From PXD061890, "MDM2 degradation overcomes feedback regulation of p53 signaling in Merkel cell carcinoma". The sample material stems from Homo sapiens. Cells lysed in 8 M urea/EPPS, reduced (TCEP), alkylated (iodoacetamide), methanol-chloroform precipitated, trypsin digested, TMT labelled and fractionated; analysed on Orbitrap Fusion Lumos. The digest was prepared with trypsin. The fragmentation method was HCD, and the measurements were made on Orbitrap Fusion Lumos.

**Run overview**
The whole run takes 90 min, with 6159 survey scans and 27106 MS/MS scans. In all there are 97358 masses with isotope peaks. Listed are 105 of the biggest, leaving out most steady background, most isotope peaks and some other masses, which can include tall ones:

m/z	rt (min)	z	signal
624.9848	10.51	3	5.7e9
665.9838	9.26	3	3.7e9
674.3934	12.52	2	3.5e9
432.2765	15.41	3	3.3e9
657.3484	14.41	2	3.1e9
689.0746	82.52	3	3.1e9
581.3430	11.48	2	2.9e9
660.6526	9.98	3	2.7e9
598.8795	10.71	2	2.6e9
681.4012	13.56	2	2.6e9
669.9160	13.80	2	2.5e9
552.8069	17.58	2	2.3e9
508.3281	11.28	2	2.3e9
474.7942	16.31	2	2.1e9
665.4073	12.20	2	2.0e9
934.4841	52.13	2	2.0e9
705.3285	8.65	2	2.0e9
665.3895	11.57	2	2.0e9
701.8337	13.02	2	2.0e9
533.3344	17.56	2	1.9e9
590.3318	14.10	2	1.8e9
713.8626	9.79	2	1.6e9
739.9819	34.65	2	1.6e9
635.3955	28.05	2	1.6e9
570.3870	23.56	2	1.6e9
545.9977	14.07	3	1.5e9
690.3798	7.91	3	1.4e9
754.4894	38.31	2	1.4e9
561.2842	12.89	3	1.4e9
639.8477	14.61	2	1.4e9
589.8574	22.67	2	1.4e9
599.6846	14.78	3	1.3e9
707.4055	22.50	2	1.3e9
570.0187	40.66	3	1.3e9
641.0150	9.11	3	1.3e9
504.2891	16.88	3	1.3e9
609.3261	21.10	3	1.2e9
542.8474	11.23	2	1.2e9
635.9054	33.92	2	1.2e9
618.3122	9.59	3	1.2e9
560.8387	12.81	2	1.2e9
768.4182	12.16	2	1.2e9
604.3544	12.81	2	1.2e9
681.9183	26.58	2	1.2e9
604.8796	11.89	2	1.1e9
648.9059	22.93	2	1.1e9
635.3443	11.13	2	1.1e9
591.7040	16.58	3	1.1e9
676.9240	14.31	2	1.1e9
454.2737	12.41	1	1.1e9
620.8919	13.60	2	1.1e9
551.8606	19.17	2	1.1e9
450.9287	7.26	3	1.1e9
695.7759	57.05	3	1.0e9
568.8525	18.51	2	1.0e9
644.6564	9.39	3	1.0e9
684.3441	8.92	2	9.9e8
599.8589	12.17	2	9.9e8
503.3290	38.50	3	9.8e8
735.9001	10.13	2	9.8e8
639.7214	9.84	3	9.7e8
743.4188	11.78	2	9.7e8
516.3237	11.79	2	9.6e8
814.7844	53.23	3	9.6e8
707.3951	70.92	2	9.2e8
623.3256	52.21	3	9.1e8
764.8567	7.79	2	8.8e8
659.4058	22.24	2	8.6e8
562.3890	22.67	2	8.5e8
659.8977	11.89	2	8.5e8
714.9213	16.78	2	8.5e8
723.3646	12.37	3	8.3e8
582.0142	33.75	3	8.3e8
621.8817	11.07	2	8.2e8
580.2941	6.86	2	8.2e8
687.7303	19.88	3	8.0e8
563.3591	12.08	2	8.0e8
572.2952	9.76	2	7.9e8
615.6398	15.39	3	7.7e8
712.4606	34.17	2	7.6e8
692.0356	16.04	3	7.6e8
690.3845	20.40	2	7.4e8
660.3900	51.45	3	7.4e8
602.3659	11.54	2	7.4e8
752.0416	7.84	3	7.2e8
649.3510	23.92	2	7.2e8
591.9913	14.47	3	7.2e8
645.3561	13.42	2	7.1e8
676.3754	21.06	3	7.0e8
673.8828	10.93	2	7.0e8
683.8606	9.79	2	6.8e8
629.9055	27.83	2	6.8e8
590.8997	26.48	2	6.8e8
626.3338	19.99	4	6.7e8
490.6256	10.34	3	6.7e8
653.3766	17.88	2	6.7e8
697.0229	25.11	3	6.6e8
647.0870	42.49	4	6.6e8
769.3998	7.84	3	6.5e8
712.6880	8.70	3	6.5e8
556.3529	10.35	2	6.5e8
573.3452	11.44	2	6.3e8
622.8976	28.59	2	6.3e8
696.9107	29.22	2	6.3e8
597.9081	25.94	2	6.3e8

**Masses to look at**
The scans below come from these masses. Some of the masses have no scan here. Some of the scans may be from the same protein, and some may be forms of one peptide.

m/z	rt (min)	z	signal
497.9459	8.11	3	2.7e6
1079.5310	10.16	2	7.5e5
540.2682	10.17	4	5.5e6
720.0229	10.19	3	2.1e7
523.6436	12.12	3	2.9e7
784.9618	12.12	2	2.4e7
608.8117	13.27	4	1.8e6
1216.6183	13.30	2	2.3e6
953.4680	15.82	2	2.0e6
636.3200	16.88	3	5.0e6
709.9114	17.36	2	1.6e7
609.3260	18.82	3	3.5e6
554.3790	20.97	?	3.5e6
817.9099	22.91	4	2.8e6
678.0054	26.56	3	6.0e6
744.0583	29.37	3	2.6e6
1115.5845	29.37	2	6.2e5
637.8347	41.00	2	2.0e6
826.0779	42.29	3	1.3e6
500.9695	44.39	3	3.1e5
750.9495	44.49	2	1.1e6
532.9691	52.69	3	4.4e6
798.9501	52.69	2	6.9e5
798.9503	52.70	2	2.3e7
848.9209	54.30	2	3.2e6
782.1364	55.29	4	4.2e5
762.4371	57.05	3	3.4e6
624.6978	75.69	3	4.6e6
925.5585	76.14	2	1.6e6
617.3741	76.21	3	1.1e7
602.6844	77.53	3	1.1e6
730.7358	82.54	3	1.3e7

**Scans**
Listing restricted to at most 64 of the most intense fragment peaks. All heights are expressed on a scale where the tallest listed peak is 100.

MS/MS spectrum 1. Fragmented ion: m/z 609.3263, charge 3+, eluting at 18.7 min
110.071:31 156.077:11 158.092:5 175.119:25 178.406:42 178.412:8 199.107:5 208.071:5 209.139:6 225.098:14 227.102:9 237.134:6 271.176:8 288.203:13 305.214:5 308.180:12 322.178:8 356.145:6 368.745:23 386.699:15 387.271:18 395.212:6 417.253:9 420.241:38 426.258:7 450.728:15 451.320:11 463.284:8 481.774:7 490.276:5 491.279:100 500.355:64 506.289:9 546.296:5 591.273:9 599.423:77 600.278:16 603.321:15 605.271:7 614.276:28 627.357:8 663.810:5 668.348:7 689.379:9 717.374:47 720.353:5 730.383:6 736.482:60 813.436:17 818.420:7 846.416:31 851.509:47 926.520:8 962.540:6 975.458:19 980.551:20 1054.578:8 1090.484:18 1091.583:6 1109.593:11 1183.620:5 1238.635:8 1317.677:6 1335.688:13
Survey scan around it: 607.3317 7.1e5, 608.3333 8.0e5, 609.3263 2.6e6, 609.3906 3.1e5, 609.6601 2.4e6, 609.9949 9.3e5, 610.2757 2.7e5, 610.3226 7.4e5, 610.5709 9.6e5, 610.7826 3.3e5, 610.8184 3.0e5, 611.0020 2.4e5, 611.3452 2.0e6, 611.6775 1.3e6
Fragment annotation: 110.071 imm. H | 158.092 y1-NH3 | 175.119 y1 | 305.214 whole tag | 322.178 b3++ | 386.699 b4++ | 395.212 y9+++ | 450.728 b5++ | 506.289 b2 | 603.321 precursor-H2O+++ | 627.357 y5 | 813.436 y6 | 926.520 y7 | 1054.578 y8 | 1183.620 y9
Best match: [+304.2071]-NSHEQLWNIQPR
Chance of being right: 0.99
Source protein: Protein prune homolog 2 (PRUNE2, Q8WUY3)

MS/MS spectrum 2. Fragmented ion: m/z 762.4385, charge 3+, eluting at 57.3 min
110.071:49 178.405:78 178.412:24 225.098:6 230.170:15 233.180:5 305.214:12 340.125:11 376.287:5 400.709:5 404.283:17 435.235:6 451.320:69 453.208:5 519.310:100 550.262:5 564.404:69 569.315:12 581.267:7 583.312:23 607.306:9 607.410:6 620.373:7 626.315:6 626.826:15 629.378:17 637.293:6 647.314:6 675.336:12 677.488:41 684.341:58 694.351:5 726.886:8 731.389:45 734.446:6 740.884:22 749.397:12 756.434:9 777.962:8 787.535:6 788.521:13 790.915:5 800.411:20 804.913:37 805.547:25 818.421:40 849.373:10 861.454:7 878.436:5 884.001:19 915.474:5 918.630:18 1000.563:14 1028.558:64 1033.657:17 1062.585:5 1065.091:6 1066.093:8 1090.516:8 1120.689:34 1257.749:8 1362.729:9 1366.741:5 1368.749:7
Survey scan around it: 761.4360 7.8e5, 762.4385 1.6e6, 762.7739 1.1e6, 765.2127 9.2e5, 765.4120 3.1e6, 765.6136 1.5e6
Fragment annotation: 110.071 imm. H | 225.098 int. HS | 305.214 whole tag | 340.125 int. HSD | 376.287 a1 | 404.283 b1 | 435.235 int. SPLH | 451.320 y1 | 453.208 int. LHSD | 519.310 b2 | 550.262 int. PLHSD | 564.404 y2 | 583.312 b8++ | 620.373 y8-H2O++ | 626.826 b9++ | 629.378 y8++ | 647.314 int. PDSPLH | 675.336 b10-H2O++ | 677.488 y3 | 684.341 b10++ | 731.389 b4 | 734.446 y10++ | 740.884 b11++ | 756.434 precursor-H2O+++ | 777.962 y11++ | 787.535 y4-H2O | 788.521 y4-NH3 | 800.411 b5-H2O | 804.913 b12++ | 805.547 y4 | 818.421 b5 | 861.454 b13++ | 884.001 y13++ | 915.474 b6 | 918.630 y5 | 1000.563 a7 | 1028.558 b7 | 1033.657 y6 | 1120.689 y7 | 1257.749 y8
Best match: [+304.2071]-VDPDSPLHSDLQILK[+304.2071]
Chance of being right: 0.99
Source protein: Ubiquitin-conjugating enzyme E2 Q2 (UBE2Q2, Q8WVN8)

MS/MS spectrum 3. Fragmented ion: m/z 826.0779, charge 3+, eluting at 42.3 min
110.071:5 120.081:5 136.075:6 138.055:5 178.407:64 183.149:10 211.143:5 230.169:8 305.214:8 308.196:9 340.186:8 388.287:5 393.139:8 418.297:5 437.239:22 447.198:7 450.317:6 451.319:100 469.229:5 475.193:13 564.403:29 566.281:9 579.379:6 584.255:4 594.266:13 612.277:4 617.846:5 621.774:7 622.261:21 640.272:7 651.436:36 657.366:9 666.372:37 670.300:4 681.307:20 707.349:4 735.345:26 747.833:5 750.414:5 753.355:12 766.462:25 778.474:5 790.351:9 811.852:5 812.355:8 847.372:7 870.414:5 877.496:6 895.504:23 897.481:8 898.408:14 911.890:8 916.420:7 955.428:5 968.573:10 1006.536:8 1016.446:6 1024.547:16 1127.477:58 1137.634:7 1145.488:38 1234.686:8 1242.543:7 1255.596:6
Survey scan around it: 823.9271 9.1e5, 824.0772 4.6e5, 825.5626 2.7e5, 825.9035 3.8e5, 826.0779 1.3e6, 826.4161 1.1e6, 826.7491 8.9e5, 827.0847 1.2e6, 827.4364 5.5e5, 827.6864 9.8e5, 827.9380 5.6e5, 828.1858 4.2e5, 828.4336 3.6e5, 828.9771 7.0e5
Fragment annotation: 110.071 imm. H | 120.081 imm. F | 136.075 imm. Y | 183.149 int. PL-CO | 211.143 int. PL | 305.214 whole tag | 308.196 int. PPL | 340.186 int. PLE | 393.139 int. YGGD | 437.239 int. PPLE | 451.319 y1 | 469.229 int. PLEE | 475.193 b4-H2O | 564.403 y2 | 566.281 int. PPLEE | 584.255 int. PLEED | 612.277 a5 | 617.846 y8++ | 621.774 b11++ | 622.261 b5-H2O | 640.272 b5 | 651.436 y3 | 657.366 y9-H2O++ | 666.372 y9++ | 670.300 b12++ | 681.307 int. PPLEED | 735.345 b6-H2O | 753.355 b6 | 766.462 y4 | 877.496 y5-H2O | 895.504 y5 | 898.408 b7-H2O | 916.420 b7 | 955.428 b8-H2O | 1006.536 y6-H2O | 1024.547 y6 | 1127.477 b10-H2O | 1137.634 y7 | 1145.488 b10 | 1234.686 y8 | 1242.543 b11
Best match: EPEHFLYGGDPPLEEDSLK[+304.2071]
Chance of being right: 0.99
Source protein: Protein prune homolog 2 (PRUNE2, Q8WUY3)

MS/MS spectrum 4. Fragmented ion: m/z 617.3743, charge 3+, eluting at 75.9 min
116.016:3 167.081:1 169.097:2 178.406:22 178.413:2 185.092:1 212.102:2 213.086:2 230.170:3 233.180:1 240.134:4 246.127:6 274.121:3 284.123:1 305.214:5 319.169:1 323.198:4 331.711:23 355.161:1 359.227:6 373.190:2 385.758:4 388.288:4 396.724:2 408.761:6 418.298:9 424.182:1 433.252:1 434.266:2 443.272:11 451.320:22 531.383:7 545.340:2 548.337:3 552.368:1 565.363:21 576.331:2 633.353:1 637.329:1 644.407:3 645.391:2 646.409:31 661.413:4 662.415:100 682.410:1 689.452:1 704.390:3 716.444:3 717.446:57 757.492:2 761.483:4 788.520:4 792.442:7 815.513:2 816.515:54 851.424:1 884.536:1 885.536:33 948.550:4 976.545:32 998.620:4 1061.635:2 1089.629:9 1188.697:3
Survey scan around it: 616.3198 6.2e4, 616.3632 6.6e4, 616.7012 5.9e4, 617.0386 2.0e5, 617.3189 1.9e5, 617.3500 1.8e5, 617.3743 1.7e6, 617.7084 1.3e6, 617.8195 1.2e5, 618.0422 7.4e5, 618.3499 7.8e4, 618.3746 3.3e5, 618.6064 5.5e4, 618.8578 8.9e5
Fragment annotation: 212.102 int. PN | 246.127 int. C[+57.0215]L-CO | 274.121 int. C[+57.0215]L | 305.214 whole tag | 323.198 y3-NH3++ | 331.711 y3++ | 373.190 int. VC[+57.0215]L | 418.298 b1 | 451.320 y1 | 531.383 b2 | 548.337 y2-NH3 | 565.363 y2 | 644.407 y3-H2O | 645.391 y3-NH3 | 646.409 b3 | 662.415 y3 | 689.452 a4 | 717.446 b4 | 761.483 y4 | 788.520 a5 | 816.515 b5 | 948.550 a6 | 976.545 b6 | 1061.635 a7 | 1089.629 b7 | 1188.697 b8
Best match: [+304.2071]-LLDAVC[+57.0215]LVPNK[+304.2071]
Chance of being right: 0.99
Source protein: Testis-expressed protein 30 (TEX30, Q5JUR7)

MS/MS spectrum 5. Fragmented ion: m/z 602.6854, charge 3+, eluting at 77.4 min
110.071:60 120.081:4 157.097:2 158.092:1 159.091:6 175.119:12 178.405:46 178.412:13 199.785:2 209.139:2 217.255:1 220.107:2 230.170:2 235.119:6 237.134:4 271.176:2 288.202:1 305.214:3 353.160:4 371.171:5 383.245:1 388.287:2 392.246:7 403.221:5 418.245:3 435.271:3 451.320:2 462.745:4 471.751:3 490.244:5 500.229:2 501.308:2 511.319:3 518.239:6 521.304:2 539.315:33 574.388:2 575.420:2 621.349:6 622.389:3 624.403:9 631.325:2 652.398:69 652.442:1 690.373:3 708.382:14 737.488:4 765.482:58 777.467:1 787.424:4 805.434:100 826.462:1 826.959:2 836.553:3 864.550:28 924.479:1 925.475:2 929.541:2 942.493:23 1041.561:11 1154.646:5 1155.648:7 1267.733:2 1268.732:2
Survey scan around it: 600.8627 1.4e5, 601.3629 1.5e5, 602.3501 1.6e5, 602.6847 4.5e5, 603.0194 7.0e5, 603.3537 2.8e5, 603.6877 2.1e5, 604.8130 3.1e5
Fragment annotation: 110.071 imm. H | 120.081 imm. F | 158.092 y1-NH3 | 159.091 imm. W | 175.119 y1 | 209.139 int. VH-CO | 235.119 int. HP | 237.134 int. VH | 271.176 y2-NH3 | 288.202 y2 | 305.214 whole tag | 353.160 int. PSW-H2O | 371.171 int. PSW | 392.246 b1 | 403.221 y6++ | 418.245 y3-NH3 | 435.271 y3 | 462.745 y7-H2O++ | 471.751 y7++ | 501.308 b6++ | 511.319 a2 | 518.239 int. PSWF | 521.304 b2-H2O | 539.315 b2 | 621.349 y4 | 624.403 a3 | 631.325 int. PSWFI | 652.398 b3 | 690.373 y5-H2O | 708.382 y5 | 737.488 a4 | 765.482 b4 | 787.424 y6-H2O | 805.434 y6 | 836.553 a5 | 864.550 b5 | 924.479 y7-H2O | 925.475 y7-NH3 | 942.493 y7 | 1041.561 y8 | 1154.646 y9 | 1267.733 y10 | 1268.732 y10 isotope
Best match: [+304.2071]-SFIIVHPSWFIR
Chance of being right: 0.99
Source protein: Protein prune homolog 2 (PRUNE2, Q8WUY3)

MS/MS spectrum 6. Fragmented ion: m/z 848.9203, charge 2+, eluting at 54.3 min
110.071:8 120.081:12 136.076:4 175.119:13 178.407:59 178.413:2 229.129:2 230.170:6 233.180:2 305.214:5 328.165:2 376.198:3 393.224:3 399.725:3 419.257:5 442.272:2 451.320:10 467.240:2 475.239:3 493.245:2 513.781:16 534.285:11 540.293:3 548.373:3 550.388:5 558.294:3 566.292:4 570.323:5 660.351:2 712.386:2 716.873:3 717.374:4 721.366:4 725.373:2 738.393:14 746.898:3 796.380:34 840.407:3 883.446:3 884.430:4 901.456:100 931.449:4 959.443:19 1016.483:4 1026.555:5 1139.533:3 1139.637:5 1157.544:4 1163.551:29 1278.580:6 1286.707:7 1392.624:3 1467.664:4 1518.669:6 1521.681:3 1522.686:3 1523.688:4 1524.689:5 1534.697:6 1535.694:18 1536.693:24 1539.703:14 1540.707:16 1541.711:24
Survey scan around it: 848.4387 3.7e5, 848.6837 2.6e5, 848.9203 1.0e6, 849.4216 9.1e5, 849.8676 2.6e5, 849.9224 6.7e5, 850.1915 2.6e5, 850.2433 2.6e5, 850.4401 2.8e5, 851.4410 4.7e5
Fragment annotation: 120.081 imm. F | 136.076 imm. Y | 175.119 y1 | 229.129 y2-NH3 | 305.214 whole tag | 376.198 y3-NH3 | 393.224 y3 | 419.257 b1 | 493.245 int. PTFF | 534.285 b2 | 540.293 y4 | 721.366 y6-NH3 | 738.393 y6 | 796.380 b4 | 840.407 precursor-NH3++ | 883.446 y7-H2O | 884.430 y7-NH3 | 901.456 y7 | 931.449 a5 | 959.443 b5 | 1016.483 y8 | 1139.533 b7-H2O | 1157.544 b7 | 1163.551 y9 | 1278.580 y10
Best match: [+304.2071]-NDFDYPTFFAR
Chance of being right: 0.99
Source protein: Galactosylceramide sulfotransferase (GAL3ST1, Q99999)

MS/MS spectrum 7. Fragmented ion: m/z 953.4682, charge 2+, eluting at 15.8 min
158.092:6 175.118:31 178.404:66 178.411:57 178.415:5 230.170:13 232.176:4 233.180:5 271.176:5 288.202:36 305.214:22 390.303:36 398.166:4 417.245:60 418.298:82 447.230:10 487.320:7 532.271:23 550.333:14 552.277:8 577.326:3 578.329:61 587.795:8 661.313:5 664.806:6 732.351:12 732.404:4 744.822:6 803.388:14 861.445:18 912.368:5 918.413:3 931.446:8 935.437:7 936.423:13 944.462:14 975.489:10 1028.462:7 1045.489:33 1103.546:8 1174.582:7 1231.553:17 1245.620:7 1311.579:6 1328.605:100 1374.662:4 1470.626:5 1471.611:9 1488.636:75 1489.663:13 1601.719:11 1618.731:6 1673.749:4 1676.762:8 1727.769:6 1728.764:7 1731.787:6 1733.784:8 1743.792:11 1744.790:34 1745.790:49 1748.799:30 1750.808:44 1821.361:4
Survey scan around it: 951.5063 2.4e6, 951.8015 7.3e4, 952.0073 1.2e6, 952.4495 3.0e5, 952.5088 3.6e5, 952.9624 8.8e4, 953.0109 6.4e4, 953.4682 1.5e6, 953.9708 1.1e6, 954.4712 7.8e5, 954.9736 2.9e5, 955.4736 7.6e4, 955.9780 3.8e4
Fragment annotation: 158.092 y1-NH3 | 175.118 y1 | 271.176 y2-NH3 | 288.202 y2 | 305.214 whole tag | 390.303 a1 | 398.166 int. PGEN | 417.245 y3 | 418.298 b1 | 532.271 y4 | 550.333 a2 | 578.329 b2 | 661.313 y5 | 664.806 y12++ | 732.351 y6 | 732.404 b4 | 744.822 y13++ | 803.388 y7 | 861.445 b5 | 931.446 y8 | 944.462 precursor-H2O++ | 975.489 b6 | 1028.462 y9-NH3 | 1045.489 y9 | 1103.546 b7 | 1174.582 b8 | 1231.553 y11 | 1245.620 b9 | 1311.579 y12-NH3 | 1328.605 y12 | 1374.662 b10 | 1470.626 y13-H2O | 1471.611 y13-NH3 | 1488.636 y13 | 1618.731 b12
Best match: [+304.2071]-IC[+57.0215]PGENQAAEDELR
Chance of being right: 0.99
Source protein: Mismatch repair endonuclease PMS2 (PMS2, P54278)

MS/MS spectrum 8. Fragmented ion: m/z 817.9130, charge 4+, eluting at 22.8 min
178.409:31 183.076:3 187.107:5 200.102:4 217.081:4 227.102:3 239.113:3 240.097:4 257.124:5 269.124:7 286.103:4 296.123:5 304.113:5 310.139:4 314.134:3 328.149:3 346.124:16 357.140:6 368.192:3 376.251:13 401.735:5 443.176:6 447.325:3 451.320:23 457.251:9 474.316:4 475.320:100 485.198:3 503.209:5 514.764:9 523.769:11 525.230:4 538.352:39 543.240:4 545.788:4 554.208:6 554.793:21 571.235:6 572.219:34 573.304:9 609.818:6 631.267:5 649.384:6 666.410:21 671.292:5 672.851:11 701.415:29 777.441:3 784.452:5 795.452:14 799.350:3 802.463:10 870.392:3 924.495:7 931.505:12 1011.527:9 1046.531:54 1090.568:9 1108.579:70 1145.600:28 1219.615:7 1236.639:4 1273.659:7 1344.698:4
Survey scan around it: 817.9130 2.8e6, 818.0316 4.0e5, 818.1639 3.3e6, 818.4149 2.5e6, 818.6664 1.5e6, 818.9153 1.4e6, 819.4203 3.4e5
Fragment annotation: 187.107 int. SV | 200.102 int. QA | 217.081 int. DT | 227.102 int. PE | 257.124 int. QQ | 286.103 int. SDT-H2O | 296.123 int. PSE-H2O | 304.113 int. SDT | 310.139 int. PET-H2O | 314.134 int. PSE | 328.149 int. PET | 346.124 int. TED | 376.251 b1 | 443.176 int. PSEE | 447.325 a2 | 451.320 y1 | 475.320 b2 | 538.352 y2 | 545.788 y7-H2O++ | 554.793 y7++ | 571.235 int. PSEEQ | 572.219 int. PETED | 609.818 y8-H2O++ | 649.384 y3-NH3 | 666.410 y3 | 671.292 int. PETEDV | 701.415 b4 | 777.441 y4-H2O | 784.452 b5-H2O | 795.452 y4 | 802.463 b5 | 924.495 y5 | 931.505 b6 | 1011.527 y6 | 1046.531 b7 | 1090.568 y7-H2O | 1108.579 y7 | 1145.600 b8 | 1219.615 y8-NH3 | 1236.639 y8 | 1273.659 b9 | 1344.698 b10
Best match: [+304.2071]-AVPETEDVQASVSDTAQQPSEEQSK[+304.2071]
Chance of being right: 0.99
Source protein: AN1-type zinc finger protein 6 (ZFAND6, Q6FIF0)

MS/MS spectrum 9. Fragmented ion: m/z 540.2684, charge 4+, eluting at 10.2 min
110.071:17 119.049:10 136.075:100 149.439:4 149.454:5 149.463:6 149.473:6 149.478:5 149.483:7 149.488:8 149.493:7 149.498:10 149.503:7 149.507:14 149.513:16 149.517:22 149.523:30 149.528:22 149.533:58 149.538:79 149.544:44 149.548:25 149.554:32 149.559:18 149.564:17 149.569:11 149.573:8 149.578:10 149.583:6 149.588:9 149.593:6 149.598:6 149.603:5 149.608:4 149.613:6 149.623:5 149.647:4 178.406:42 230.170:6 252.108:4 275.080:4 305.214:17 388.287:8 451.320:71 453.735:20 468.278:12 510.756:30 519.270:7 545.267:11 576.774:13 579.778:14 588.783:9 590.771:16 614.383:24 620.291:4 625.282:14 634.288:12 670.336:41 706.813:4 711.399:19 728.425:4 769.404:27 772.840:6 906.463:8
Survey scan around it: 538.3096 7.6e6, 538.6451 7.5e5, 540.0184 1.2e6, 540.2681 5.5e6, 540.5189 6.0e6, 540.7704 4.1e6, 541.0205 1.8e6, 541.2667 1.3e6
Fragment annotation: 110.071 imm. H | 136.075 imm. Y | 305.214 whole tag | 451.320 y1 | 453.735 b5++ | 468.278 b1 | 510.756 b6++ | 590.771 b7++ | 614.383 y2 | 625.282 b8-H2O++ | 634.288 b8++ | 670.336 b3 | 706.813 b9-H2O++ | 711.399 y3-NH3 | 728.425 y3 | 769.404 b4 | 772.840 b10++ | 906.463 b5
Best match: [+304.2071]-YSDVHNC[+57.0215]SYNYK[+304.2071]
Chance of being right: 0.99
Source protein: AN1-type zinc finger protein 6 (ZFAND6, Q6FIF0)

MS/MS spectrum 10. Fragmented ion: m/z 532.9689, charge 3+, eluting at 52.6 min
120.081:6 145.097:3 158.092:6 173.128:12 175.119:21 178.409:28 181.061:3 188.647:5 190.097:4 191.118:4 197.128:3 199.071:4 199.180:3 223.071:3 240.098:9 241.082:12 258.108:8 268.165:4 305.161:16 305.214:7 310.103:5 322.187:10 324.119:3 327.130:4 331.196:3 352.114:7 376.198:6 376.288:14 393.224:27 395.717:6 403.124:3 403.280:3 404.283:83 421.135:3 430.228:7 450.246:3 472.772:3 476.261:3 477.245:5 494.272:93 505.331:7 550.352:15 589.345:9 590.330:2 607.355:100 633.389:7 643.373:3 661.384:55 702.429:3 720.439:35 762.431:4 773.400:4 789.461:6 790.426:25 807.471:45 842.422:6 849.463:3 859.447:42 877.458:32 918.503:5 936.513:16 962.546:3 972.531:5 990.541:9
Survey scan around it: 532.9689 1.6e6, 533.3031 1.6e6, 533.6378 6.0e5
Fragment annotation: 120.081 imm. F | 158.092 y1-NH3 | 175.119 y1 | 240.098 int. EQ-H2O | 258.108 int. EQ | 305.161 y2-NH3 | 305.214 whole tag | 322.187 y2 | 376.198 y3-NH3 | 376.288 a1 | 393.224 y3 | 404.283 b1 | 476.261 y4-H2O | 477.245 y4-NH3 | 494.272 y4 | 505.331 a2 | 589.345 y5-H2O | 590.330 y5-NH3 | 607.355 y5 | 633.389 a3 | 643.373 b3-H2O | 661.384 b3 | 702.429 y6-H2O | 720.439 y6 | 762.431 a4 | 773.400 b4-NH3 | 789.461 y7-H2O | 790.426 b4 | 807.471 y7 | 849.463 a5 | 859.447 b5-H2O | 877.458 b5 | 918.503 y8-H2O | 936.513 y8 | 962.546 a6 | 972.531 b6-H2O | 990.541 b6
Best match: [+304.2071]-VEQESLLTAFR
Chance of being right: 0.99
Source protein: Ataxin-10 (ATXN10, Q9UBB4)

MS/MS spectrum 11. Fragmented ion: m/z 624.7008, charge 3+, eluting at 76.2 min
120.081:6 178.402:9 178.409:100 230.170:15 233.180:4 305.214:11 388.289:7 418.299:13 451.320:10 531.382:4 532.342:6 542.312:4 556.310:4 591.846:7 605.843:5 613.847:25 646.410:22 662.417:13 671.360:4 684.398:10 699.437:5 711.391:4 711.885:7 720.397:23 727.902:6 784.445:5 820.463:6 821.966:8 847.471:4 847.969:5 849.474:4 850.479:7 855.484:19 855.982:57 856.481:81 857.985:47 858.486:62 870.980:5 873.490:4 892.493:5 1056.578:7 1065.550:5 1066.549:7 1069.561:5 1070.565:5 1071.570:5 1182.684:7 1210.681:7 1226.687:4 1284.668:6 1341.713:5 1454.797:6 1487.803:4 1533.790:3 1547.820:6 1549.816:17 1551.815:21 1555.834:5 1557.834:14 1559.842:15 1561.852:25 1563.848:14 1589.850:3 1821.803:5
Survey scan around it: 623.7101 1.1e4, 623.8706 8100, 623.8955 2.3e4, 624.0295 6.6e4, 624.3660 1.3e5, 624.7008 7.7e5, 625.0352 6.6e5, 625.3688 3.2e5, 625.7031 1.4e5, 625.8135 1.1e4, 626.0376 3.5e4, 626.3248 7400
Fragment annotation: nothing assigned
Best match: no confident match

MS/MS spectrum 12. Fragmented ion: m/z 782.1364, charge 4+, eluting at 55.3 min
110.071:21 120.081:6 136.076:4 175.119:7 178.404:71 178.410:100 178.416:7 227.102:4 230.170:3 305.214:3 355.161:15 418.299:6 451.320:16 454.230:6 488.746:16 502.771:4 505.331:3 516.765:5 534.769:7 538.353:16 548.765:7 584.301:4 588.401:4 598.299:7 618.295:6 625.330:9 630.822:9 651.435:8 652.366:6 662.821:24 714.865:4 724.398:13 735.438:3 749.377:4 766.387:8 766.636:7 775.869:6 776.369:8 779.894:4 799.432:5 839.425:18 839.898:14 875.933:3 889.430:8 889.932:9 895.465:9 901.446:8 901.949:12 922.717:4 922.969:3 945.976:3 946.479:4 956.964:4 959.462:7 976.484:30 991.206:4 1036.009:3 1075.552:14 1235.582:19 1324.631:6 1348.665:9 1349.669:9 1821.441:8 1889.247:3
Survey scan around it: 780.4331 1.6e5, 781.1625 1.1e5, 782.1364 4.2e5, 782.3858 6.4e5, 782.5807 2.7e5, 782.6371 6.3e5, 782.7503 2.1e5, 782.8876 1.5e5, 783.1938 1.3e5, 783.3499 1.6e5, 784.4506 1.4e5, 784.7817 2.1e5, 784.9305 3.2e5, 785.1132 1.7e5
Fragment annotation: 110.071 imm. H | 120.081 imm. F | 136.076 imm. Y | 175.119 y1 | 227.102 int. EP | 305.214 whole tag | 355.161 int. PEQ | 418.299 b1 | 454.230 int. PEQV | 488.746 y8++ | 505.331 b2 | 548.765 b6++ | 598.299 b7++ | 618.295 y10++ | 625.330 y5 | 652.366 b3 | 662.821 b8++ | 724.398 y6 | 735.438 b4-CH4SO | 775.869 b10++ | 776.369 y19+++ | 779.894 y13-NH3++ | 799.432 b4 | 839.425 y7 | 839.898 b11++ | 889.430 b12++ | 889.932 b12++ isotope | 895.465 b5-CH4SO | 901.446 y15++ | 901.949 y15++ isotope | 945.976 b13++ | 946.479 b13++ isotope | 956.964 y16-H2O++ | 959.462 b5 | 976.484 y8 | 1075.552 y9 | 1235.582 y10 | 1324.631 b8 | 1348.665 y11 | 1349.669 y11 isotope
Best match: [+304.2071]-ISM[+15.9949]FC[+57.0215]HVEPEQVIC[+57.0215]VHDVSSIYR
Chance of being right: 0.99
Source protein: CTP synthase 1 (CTPS1, P17812)

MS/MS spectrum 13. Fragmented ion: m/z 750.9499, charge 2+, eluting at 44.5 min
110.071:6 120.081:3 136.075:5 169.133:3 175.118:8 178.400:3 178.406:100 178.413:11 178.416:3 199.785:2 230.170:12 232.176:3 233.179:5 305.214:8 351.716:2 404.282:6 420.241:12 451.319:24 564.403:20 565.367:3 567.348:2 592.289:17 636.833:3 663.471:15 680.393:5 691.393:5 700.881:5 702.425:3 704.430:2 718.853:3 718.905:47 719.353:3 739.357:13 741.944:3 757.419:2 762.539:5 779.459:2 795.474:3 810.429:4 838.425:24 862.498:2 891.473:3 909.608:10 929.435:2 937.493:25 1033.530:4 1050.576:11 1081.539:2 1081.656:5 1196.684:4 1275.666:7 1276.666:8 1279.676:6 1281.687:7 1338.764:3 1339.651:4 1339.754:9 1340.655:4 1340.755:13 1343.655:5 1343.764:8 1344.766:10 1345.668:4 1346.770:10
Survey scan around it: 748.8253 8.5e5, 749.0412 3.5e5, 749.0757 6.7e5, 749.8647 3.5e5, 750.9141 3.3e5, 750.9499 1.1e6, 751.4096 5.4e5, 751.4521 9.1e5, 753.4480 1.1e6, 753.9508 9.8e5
Fragment annotation: 120.081 imm. F | 305.214 whole tag | 420.241 b1 | 451.319 y1 | 564.403 y2 | 592.289 b3 | 663.471 y3 | 739.357 b4 | 741.944 precursor-H2O++ | 762.539 y4 | 810.429 a5 | 838.425 b5 | 909.608 y5 | 937.493 b6 | 1050.576 b7 | 1081.656 y7
Best match: [+304.2071]-DGDFVVLK[+304.2071]
Chance of being right: 0.99
Source protein: tRNA (adenine(58)-N(1))-methyltransferase non-catalytic subunit TRM6 (TRMT6, Q9UJA5)

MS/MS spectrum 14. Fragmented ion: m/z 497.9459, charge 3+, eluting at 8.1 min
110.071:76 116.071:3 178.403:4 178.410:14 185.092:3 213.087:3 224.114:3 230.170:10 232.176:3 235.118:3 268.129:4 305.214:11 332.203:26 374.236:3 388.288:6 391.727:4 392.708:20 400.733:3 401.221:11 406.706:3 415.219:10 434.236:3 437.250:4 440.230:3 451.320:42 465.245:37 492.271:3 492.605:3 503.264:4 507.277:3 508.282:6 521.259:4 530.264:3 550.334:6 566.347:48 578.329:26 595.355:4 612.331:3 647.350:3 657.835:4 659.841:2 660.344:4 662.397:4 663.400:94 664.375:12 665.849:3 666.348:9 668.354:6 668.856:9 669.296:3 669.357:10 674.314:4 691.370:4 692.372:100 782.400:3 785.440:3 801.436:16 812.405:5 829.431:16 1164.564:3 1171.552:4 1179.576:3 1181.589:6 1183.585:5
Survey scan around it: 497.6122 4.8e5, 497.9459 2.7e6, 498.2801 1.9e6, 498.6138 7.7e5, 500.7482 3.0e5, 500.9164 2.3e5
Fragment annotation: 110.071 imm. H | 185.092 int. PD-CO | 213.087 int. PD | 235.118 int. HP | 305.214 whole tag | 332.203 y3++ | 391.727 y4-H2O++ | 400.733 y4++ | 406.706 b4-NH3++ | 415.219 b4++ | 437.250 a1 | 451.320 y1 | 465.245 b1 | 492.271 precursor-NH3+++ | 492.605 precursor-NH3+++ isotope | 521.259 b6++ | 550.334 a2 | 566.347 y2 | 578.329 b2 | 663.400 y3 | 664.375 a3 | 692.372 b3 | 801.436 a4 | 812.405 b4-NH3 | 829.431 b4
Best match: [+304.2071]-C[+57.0215]LNHPDK[+304.2071]
Chance of being right: 0.99
Source protein: Ataxin-10 (ATXN10, Q9UBB4)

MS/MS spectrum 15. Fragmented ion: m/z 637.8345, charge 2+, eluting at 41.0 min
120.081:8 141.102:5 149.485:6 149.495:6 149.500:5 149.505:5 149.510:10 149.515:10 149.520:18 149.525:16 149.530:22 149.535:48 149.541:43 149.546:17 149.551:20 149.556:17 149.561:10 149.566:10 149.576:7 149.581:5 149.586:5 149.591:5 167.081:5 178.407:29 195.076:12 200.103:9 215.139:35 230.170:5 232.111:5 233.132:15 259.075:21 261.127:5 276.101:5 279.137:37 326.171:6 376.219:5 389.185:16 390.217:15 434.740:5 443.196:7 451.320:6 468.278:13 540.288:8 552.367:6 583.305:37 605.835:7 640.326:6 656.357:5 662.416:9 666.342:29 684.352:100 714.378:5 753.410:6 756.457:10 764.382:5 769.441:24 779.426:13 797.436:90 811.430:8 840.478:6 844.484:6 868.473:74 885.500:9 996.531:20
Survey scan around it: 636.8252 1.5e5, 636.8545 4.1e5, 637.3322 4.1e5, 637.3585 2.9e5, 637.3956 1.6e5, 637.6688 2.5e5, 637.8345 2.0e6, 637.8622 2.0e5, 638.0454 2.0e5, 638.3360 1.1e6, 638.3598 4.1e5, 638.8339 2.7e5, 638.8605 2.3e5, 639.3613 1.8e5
Fragment annotation: 200.103 int. AQ | 215.139 y2-CH4SO | 261.127 y2-H2O | 276.101 int. QM[+15.9949] | 279.137 y2 | 389.185 y3-H2O | 468.278 b1 | 583.305 b2 | 605.835 precursor-CH4SO++ | 656.357 a3 | 666.342 b3-H2O | 684.352 b3 | 769.441 a4 | 779.426 b4-H2O | 797.436 b4 | 840.478 a5 | 868.473 b5 | 996.531 b6
Best match: [+304.2071]-YDTLAQM[+15.9949]L
Chance of being right: 0.99
Source protein: tRNA (adenine(58)-N(1))-methyltransferase non-catalytic subunit TRM6 (TRMT6, Q9UJA5)

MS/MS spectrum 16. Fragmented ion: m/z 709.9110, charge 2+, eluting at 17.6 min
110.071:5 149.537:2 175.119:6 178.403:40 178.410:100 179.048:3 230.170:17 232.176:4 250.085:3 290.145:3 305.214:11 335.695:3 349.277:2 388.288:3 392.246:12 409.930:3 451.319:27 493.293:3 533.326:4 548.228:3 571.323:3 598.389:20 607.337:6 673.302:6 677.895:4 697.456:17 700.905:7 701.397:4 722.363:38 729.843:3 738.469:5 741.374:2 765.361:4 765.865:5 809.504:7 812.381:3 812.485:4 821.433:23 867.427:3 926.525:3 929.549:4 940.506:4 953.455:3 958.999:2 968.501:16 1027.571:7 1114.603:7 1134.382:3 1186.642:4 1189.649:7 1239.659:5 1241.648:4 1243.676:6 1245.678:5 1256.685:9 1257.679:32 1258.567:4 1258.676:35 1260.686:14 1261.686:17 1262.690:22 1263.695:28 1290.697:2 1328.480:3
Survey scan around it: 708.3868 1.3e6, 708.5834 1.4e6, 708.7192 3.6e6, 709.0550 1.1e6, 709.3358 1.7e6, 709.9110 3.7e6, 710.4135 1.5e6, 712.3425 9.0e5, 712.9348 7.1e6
Fragment annotation: 305.214 whole tag | 392.246 b1 | 451.319 y1 | 493.293 b2 | 598.389 y2 | 607.337 b3 | 697.456 y3 | 700.905 precursor-H2O++ | 701.397 precursor-NH3++ | 722.363 b4 | 812.485 y4 | 821.433 b5 | 926.525 y5 | 940.506 a6 | 968.501 b6 | 1027.571 y6
Best match: [+304.2071]-STNDVFK[+304.2071]
Chance of being right: 0.99
Source protein: Testis-expressed protein 30 (TEX30, Q5JUR7)

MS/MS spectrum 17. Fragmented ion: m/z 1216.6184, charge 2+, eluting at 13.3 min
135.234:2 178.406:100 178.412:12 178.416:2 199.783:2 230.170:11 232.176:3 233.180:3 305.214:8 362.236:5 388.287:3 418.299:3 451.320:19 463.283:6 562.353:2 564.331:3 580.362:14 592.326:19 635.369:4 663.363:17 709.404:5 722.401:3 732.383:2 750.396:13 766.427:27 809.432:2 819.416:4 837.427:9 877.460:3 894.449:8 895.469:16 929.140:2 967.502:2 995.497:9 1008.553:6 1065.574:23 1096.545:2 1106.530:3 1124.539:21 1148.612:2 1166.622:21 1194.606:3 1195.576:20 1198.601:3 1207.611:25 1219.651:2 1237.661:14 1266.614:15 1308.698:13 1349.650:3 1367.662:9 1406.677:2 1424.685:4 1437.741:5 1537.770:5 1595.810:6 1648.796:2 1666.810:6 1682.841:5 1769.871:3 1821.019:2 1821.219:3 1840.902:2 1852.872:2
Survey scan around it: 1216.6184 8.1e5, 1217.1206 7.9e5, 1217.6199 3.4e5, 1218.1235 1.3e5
Fragment annotation: 305.214 whole tag | 362.236 b1 | 451.320 y1 | 463.283 b2 | 562.353 y2-H2O | 564.331 a3 | 580.362 y2 | 592.326 b3 | 635.369 a4 | 663.363 b4 | 709.404 y3 | 722.401 a5 | 732.383 b5-H2O | 750.396 b5 | 766.427 y4 | 809.432 a6 | 819.416 b6-H2O | 837.427 b6 | 877.460 y5-H2O | 894.449 b7 | 895.469 y5 | 967.502 a8 | 995.497 b8 | 1008.553 y6 | 1065.574 y7 | 1096.545 a9 | 1106.530 b9-H2O | 1124.539 b9 | 1148.612 y8-H2O | 1166.622 y8 | 1195.576 b10 | 1207.611 precursor-H2O++ | 1219.651 y9-H2O | 1237.661 y9 | 1266.614 b11 | 1308.698 y10 | 1349.650 b12-H2O | 1367.662 b12 | 1406.677 b13-H2O | 1424.685 b13 | 1437.741 y11 | 1537.770 b14 | 1595.810 y13 | 1648.796 b15-H2O | 1666.810 b15 | 1682.841 y14 | 1769.871 y15 | 1840.902 y16 | 1852.872 b17
Best match: [+304.2071]-GTEASSGTEAATGLEGEEK[+304.2071]
Chance of being right: 0.99
Source protein: pre-rRNA 2'-O-ribose RNA methyltransferase FTSJ3 (FTSJ3, Q8IY81)

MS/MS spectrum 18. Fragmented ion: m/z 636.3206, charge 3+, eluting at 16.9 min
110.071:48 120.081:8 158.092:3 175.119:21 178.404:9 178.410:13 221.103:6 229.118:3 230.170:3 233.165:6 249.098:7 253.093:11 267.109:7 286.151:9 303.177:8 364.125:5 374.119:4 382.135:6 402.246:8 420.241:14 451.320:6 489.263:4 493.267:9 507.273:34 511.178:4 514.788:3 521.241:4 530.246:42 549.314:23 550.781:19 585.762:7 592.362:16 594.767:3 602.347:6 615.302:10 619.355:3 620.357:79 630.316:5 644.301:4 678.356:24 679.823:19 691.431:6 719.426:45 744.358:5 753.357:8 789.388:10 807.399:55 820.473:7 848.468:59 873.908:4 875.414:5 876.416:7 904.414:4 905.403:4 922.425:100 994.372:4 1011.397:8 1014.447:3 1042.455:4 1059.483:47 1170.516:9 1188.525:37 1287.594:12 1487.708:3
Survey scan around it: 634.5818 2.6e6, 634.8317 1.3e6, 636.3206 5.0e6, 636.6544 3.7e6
Fragment annotation: 110.071 imm. H | 120.081 imm. F | 158.092 y1-NH3 | 175.119 y1 | 229.118 int. VE | 249.098 int. EH-H2O | 253.093 int. HD | 267.109 int. EH | 286.151 y2-NH3 | 303.177 y2 | 364.125 int. EHD-H2O | 374.119 int. DEE | 382.135 int. EHD | 402.246 y3 | 420.241 b1 | 489.263 b2-H2O | 493.267 b6++ | 507.273 b2 | 511.178 int. EHDE | 521.241 y8-H2O++ | 530.246 y8++ | 549.314 y4 | 550.781 b7++ | 585.762 y9-H2O++ | 592.362 a3 | 594.767 y9++ | 602.347 b3-H2O | 615.302 b8++ | 620.357 b3 | 630.316 precursor-H2O+++ | 644.301 y10++ | 678.356 y5 | 679.823 b9++ | 691.431 a4 | 719.426 b4 | 744.358 y12++ | 753.357 b10++ | 789.388 y6-H2O | 807.399 y6 | 820.473 a5 | 848.468 b5 | 904.414 y7-H2O | 905.403 y7-NH3 | 922.425 y7 | 1042.455 y8-NH3 | 1059.483 y8 | 1170.516 y9-H2O | 1188.525 y9 | 1287.594 y10 | 1487.708 y12
Best match: [+304.2071]-DSLVEHDEEFVQR
Chance of being right: 0.99
Source protein: Protein prune homolog 2 (PRUNE2, Q8WUY3)

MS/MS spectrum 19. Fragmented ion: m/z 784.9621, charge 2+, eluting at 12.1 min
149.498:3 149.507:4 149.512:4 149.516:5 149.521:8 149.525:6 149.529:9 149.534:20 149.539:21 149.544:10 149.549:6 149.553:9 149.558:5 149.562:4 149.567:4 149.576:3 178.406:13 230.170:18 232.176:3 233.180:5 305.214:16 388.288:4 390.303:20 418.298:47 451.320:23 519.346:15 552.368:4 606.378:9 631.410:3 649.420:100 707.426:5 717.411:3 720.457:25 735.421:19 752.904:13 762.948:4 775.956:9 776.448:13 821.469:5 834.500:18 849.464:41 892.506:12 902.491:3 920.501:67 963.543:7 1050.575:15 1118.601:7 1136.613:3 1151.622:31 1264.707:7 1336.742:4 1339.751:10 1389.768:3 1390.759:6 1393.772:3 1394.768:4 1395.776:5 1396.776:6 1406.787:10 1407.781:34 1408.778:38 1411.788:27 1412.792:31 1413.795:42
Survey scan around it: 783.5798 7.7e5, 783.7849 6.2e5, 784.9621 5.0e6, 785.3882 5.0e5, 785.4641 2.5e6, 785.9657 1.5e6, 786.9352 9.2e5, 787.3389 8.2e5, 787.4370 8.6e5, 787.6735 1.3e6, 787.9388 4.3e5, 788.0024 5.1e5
Fragment annotation: 305.214 whole tag | 390.303 a1 | 418.298 b1 | 451.320 y1 | 519.346 b2 | 552.368 y2 | 606.378 b3 | 631.410 y3-H2O | 649.420 y3 | 707.426 a4 | 717.411 b4-H2O | 720.457 y4 | 735.421 b4 | 775.956 precursor-H2O++ | 776.448 precursor-NH3++ | 821.469 a5 | 834.500 y5 | 849.464 b5 | 892.506 a6 | 902.491 b6-H2O | 920.501 b6 | 963.543 y6 | 1050.575 y7 | 1118.601 b8 | 1151.622 y8
Best match: [+304.2071]-ITSENAPTK[+304.2071]
Chance of being right: 0.99
Source protein: Pleckstrin homology domain-containing family A member 5 (PLEKHA5, Q9HAU0)

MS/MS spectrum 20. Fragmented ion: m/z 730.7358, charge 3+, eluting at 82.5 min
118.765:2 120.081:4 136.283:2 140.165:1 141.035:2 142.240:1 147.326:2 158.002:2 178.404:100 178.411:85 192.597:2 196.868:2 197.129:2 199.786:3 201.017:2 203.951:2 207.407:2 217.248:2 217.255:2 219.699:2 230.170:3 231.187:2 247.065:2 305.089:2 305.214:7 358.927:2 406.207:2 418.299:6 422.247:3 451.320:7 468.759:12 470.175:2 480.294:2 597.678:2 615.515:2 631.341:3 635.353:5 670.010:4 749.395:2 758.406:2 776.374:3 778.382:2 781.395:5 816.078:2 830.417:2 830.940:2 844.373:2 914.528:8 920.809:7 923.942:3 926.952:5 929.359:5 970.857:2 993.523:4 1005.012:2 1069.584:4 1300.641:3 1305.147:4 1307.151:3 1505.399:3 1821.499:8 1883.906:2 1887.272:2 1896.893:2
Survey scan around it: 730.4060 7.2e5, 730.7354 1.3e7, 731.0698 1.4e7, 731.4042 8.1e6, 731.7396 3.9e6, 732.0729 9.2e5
Fragment annotation: nothing assigned
Best match: no reliable match

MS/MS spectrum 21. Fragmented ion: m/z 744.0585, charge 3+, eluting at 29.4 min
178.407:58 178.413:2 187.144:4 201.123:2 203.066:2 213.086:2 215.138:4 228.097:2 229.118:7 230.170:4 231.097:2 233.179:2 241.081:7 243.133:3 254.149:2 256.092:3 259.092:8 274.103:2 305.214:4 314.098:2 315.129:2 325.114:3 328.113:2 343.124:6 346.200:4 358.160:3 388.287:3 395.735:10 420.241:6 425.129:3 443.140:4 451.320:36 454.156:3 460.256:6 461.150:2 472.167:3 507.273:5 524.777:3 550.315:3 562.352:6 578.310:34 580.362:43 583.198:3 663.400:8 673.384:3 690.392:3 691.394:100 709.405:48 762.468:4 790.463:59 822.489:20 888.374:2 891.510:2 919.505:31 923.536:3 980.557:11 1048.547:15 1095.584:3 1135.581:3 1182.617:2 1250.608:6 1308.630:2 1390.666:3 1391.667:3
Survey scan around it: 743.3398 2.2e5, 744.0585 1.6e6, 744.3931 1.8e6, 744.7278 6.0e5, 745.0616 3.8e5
Fragment annotation: 187.144 int. TL-CO | 201.123 int. VE-CO | 203.066 int. SN[+0.9840] | 215.138 int. TL | 229.118 int. VE | 231.097 int. EE-CO | 241.081 int. EE-H2O | 243.133 int. LE | 256.092 int. N[+0.9840]GT-H2O | 259.092 int. EE | 274.103 int. N[+0.9840]GT | 305.214 whole tag | 346.200 y3-H2O++ | 358.160 int. VEE | 420.241 b1 | 451.320 y1 | 461.150 int. EESN[+0.9840] | 507.273 b2 | 550.315 a3 | 562.352 y2-H2O | 578.310 b3 | 580.362 y2 | 663.400 a4 | 673.384 b4-H2O | 691.394 b4 | 709.405 y3 | 762.468 a5 | 790.463 b5 | 822.489 y4 | 891.510 a6 | 919.505 b6 | 923.536 y5 | 980.557 y6 | 1048.547 b7 | 1095.584 y7 | 1135.581 b8 | 1182.617 y8 | 1250.608 b9 | 1390.666 b11-H2O | 1391.667 b11-H2O isotope
Best match: [+304.2071]-DSALVEESN[+0.9840]GTLEEK[+304.2071]
Chance of being right: 0.99
Source protein: tRNA (adenine(58)-N(1))-methyltransferase non-catalytic subunit TRM6 (TRMT6, Q9UJA5)

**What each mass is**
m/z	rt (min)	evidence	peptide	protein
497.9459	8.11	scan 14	[+304.2071]-C[+57.0215]LNHPDK[+304.2071]	ATXN10
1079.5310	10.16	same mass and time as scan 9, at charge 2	[+304.2071]-YSDVHNC[+57.0215]SYNYK[+304.2071]	ZFAND6
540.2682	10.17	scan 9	[+304.2071]-YSDVHNC[+57.0215]SYNYK[+304.2071]	ZFAND6
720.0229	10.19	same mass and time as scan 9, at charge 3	[+304.2071]-YSDVHNC[+57.0215]SYNYK[+304.2071]	ZFAND6
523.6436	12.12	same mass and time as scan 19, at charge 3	[+304.2071]-ITSENAPTK[+304.2071]	PLEKHA5
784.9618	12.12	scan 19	[+304.2071]-ITSENAPTK[+304.2071]	PLEKHA5
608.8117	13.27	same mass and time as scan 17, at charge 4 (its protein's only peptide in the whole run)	[+304.2071]-GTEASSGTEAATGLEGEEK[+304.2071]	FTSJ3 (rests on one peptide)
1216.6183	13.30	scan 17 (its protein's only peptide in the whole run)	[+304.2071]-GTEASSGTEAATGLEGEEK[+304.2071]	FTSJ3 (rests on one peptide)
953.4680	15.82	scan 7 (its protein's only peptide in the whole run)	[+304.2071]-IC[+57.0215]PGENQAAEDELR	PMS2 (rests on one peptide)
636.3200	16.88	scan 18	[+304.2071]-DSLVEHDEEFVQR	PRUNE2
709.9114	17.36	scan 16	[+304.2071]-STNDVFK[+304.2071]	TEX30
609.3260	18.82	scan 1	[+304.2071]-NSHEQLWNIQPR	PRUNE2
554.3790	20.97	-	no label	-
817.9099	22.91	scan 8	[+304.2071]-AVPETEDVQASVSDTAQQPSEEQSK[+304.2071]	ZFAND6
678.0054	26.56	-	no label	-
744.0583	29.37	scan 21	[+304.2071]-DSALVEESN[+0.9840]GTLEEK[+304.2071]	TRMT6
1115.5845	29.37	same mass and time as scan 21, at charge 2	[+304.2071]-DSALVEESN[+0.9840]GTLEEK[+304.2071]	TRMT6
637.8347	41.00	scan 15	[+304.2071]-YDTLAQM[+15.9949]L	TRMT6
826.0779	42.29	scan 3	EPEHFLYGGDPPLEEDSLK[+304.2071]	PRUNE2
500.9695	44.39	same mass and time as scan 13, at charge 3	[+304.2071]-DGDFVVLK[+304.2071]	TRMT6
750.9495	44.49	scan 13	[+304.2071]-DGDFVVLK[+304.2071]	TRMT6
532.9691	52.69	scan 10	[+304.2071]-VEQESLLTAFR	ATXN10
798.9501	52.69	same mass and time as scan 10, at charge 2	[+304.2071]-VEQESLLTAFR	ATXN10
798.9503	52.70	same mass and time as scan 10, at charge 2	[+304.2071]-VEQESLLTAFR	ATXN10
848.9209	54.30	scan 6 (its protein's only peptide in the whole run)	[+304.2071]-NDFDYPTFFAR	GAL3ST1 (rests on one peptide)
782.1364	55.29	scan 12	[+304.2071]-ISM[+15.9949]FC[+57.0215]HVEPEQVIC[+57.0215]VHDVSSIYR	CTPS1
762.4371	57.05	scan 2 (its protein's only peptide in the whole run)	[+304.2071]-VDPDSPLHSDLQILK[+304.2071]	UBE2Q2 (rests on one peptide)
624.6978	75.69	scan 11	no label	-
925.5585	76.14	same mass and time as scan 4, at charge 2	[+304.2071]-LLDAVC[+57.0215]LVPNK[+304.2071]	TEX30
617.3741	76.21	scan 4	[+304.2071]-LLDAVC[+57.0215]LVPNK[+304.2071]	TEX30
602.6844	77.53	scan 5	[+304.2071]-SFIIVHPSWFIR	PRUNE2
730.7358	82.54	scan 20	no label	-

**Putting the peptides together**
- Scans 1, 3, 5 and 18: 4 peptides of Protein prune homolog 2 (PRUNE2, Q8WUY3). These scans cover residues 561-573, 1902-1913, 2368-2386 and 2995-3006 of its 3088 residues.
- Scans 4 and 16: 2 peptides of Testis-expressed protein 30 (TEX30, Q5JUR7). These scans cover residues 16-26 and 200-206 of its 227 residues.
- Scans 8 and 9: 2 peptides of AN1-type zinc finger protein 6 (ZFAND6, Q6FIF0). These scans cover residues 113-137 and 175-186 of its 208 residues.
- Scans 10 and 14: 2 peptides of Ataxin-10 (ATXN10, Q9UBB4). These scans cover residues 123-133 and 165-171 of its 475 residues.
- Scans 13, 15 and 21: 3 peptides of tRNA (adenine(58)-N(1))-methyltransferase non-catalytic subunit TRM6 (TRMT6, Q9UJA5). These scans cover residues 22-29, 185-192 and 281-295 of its 497 residues.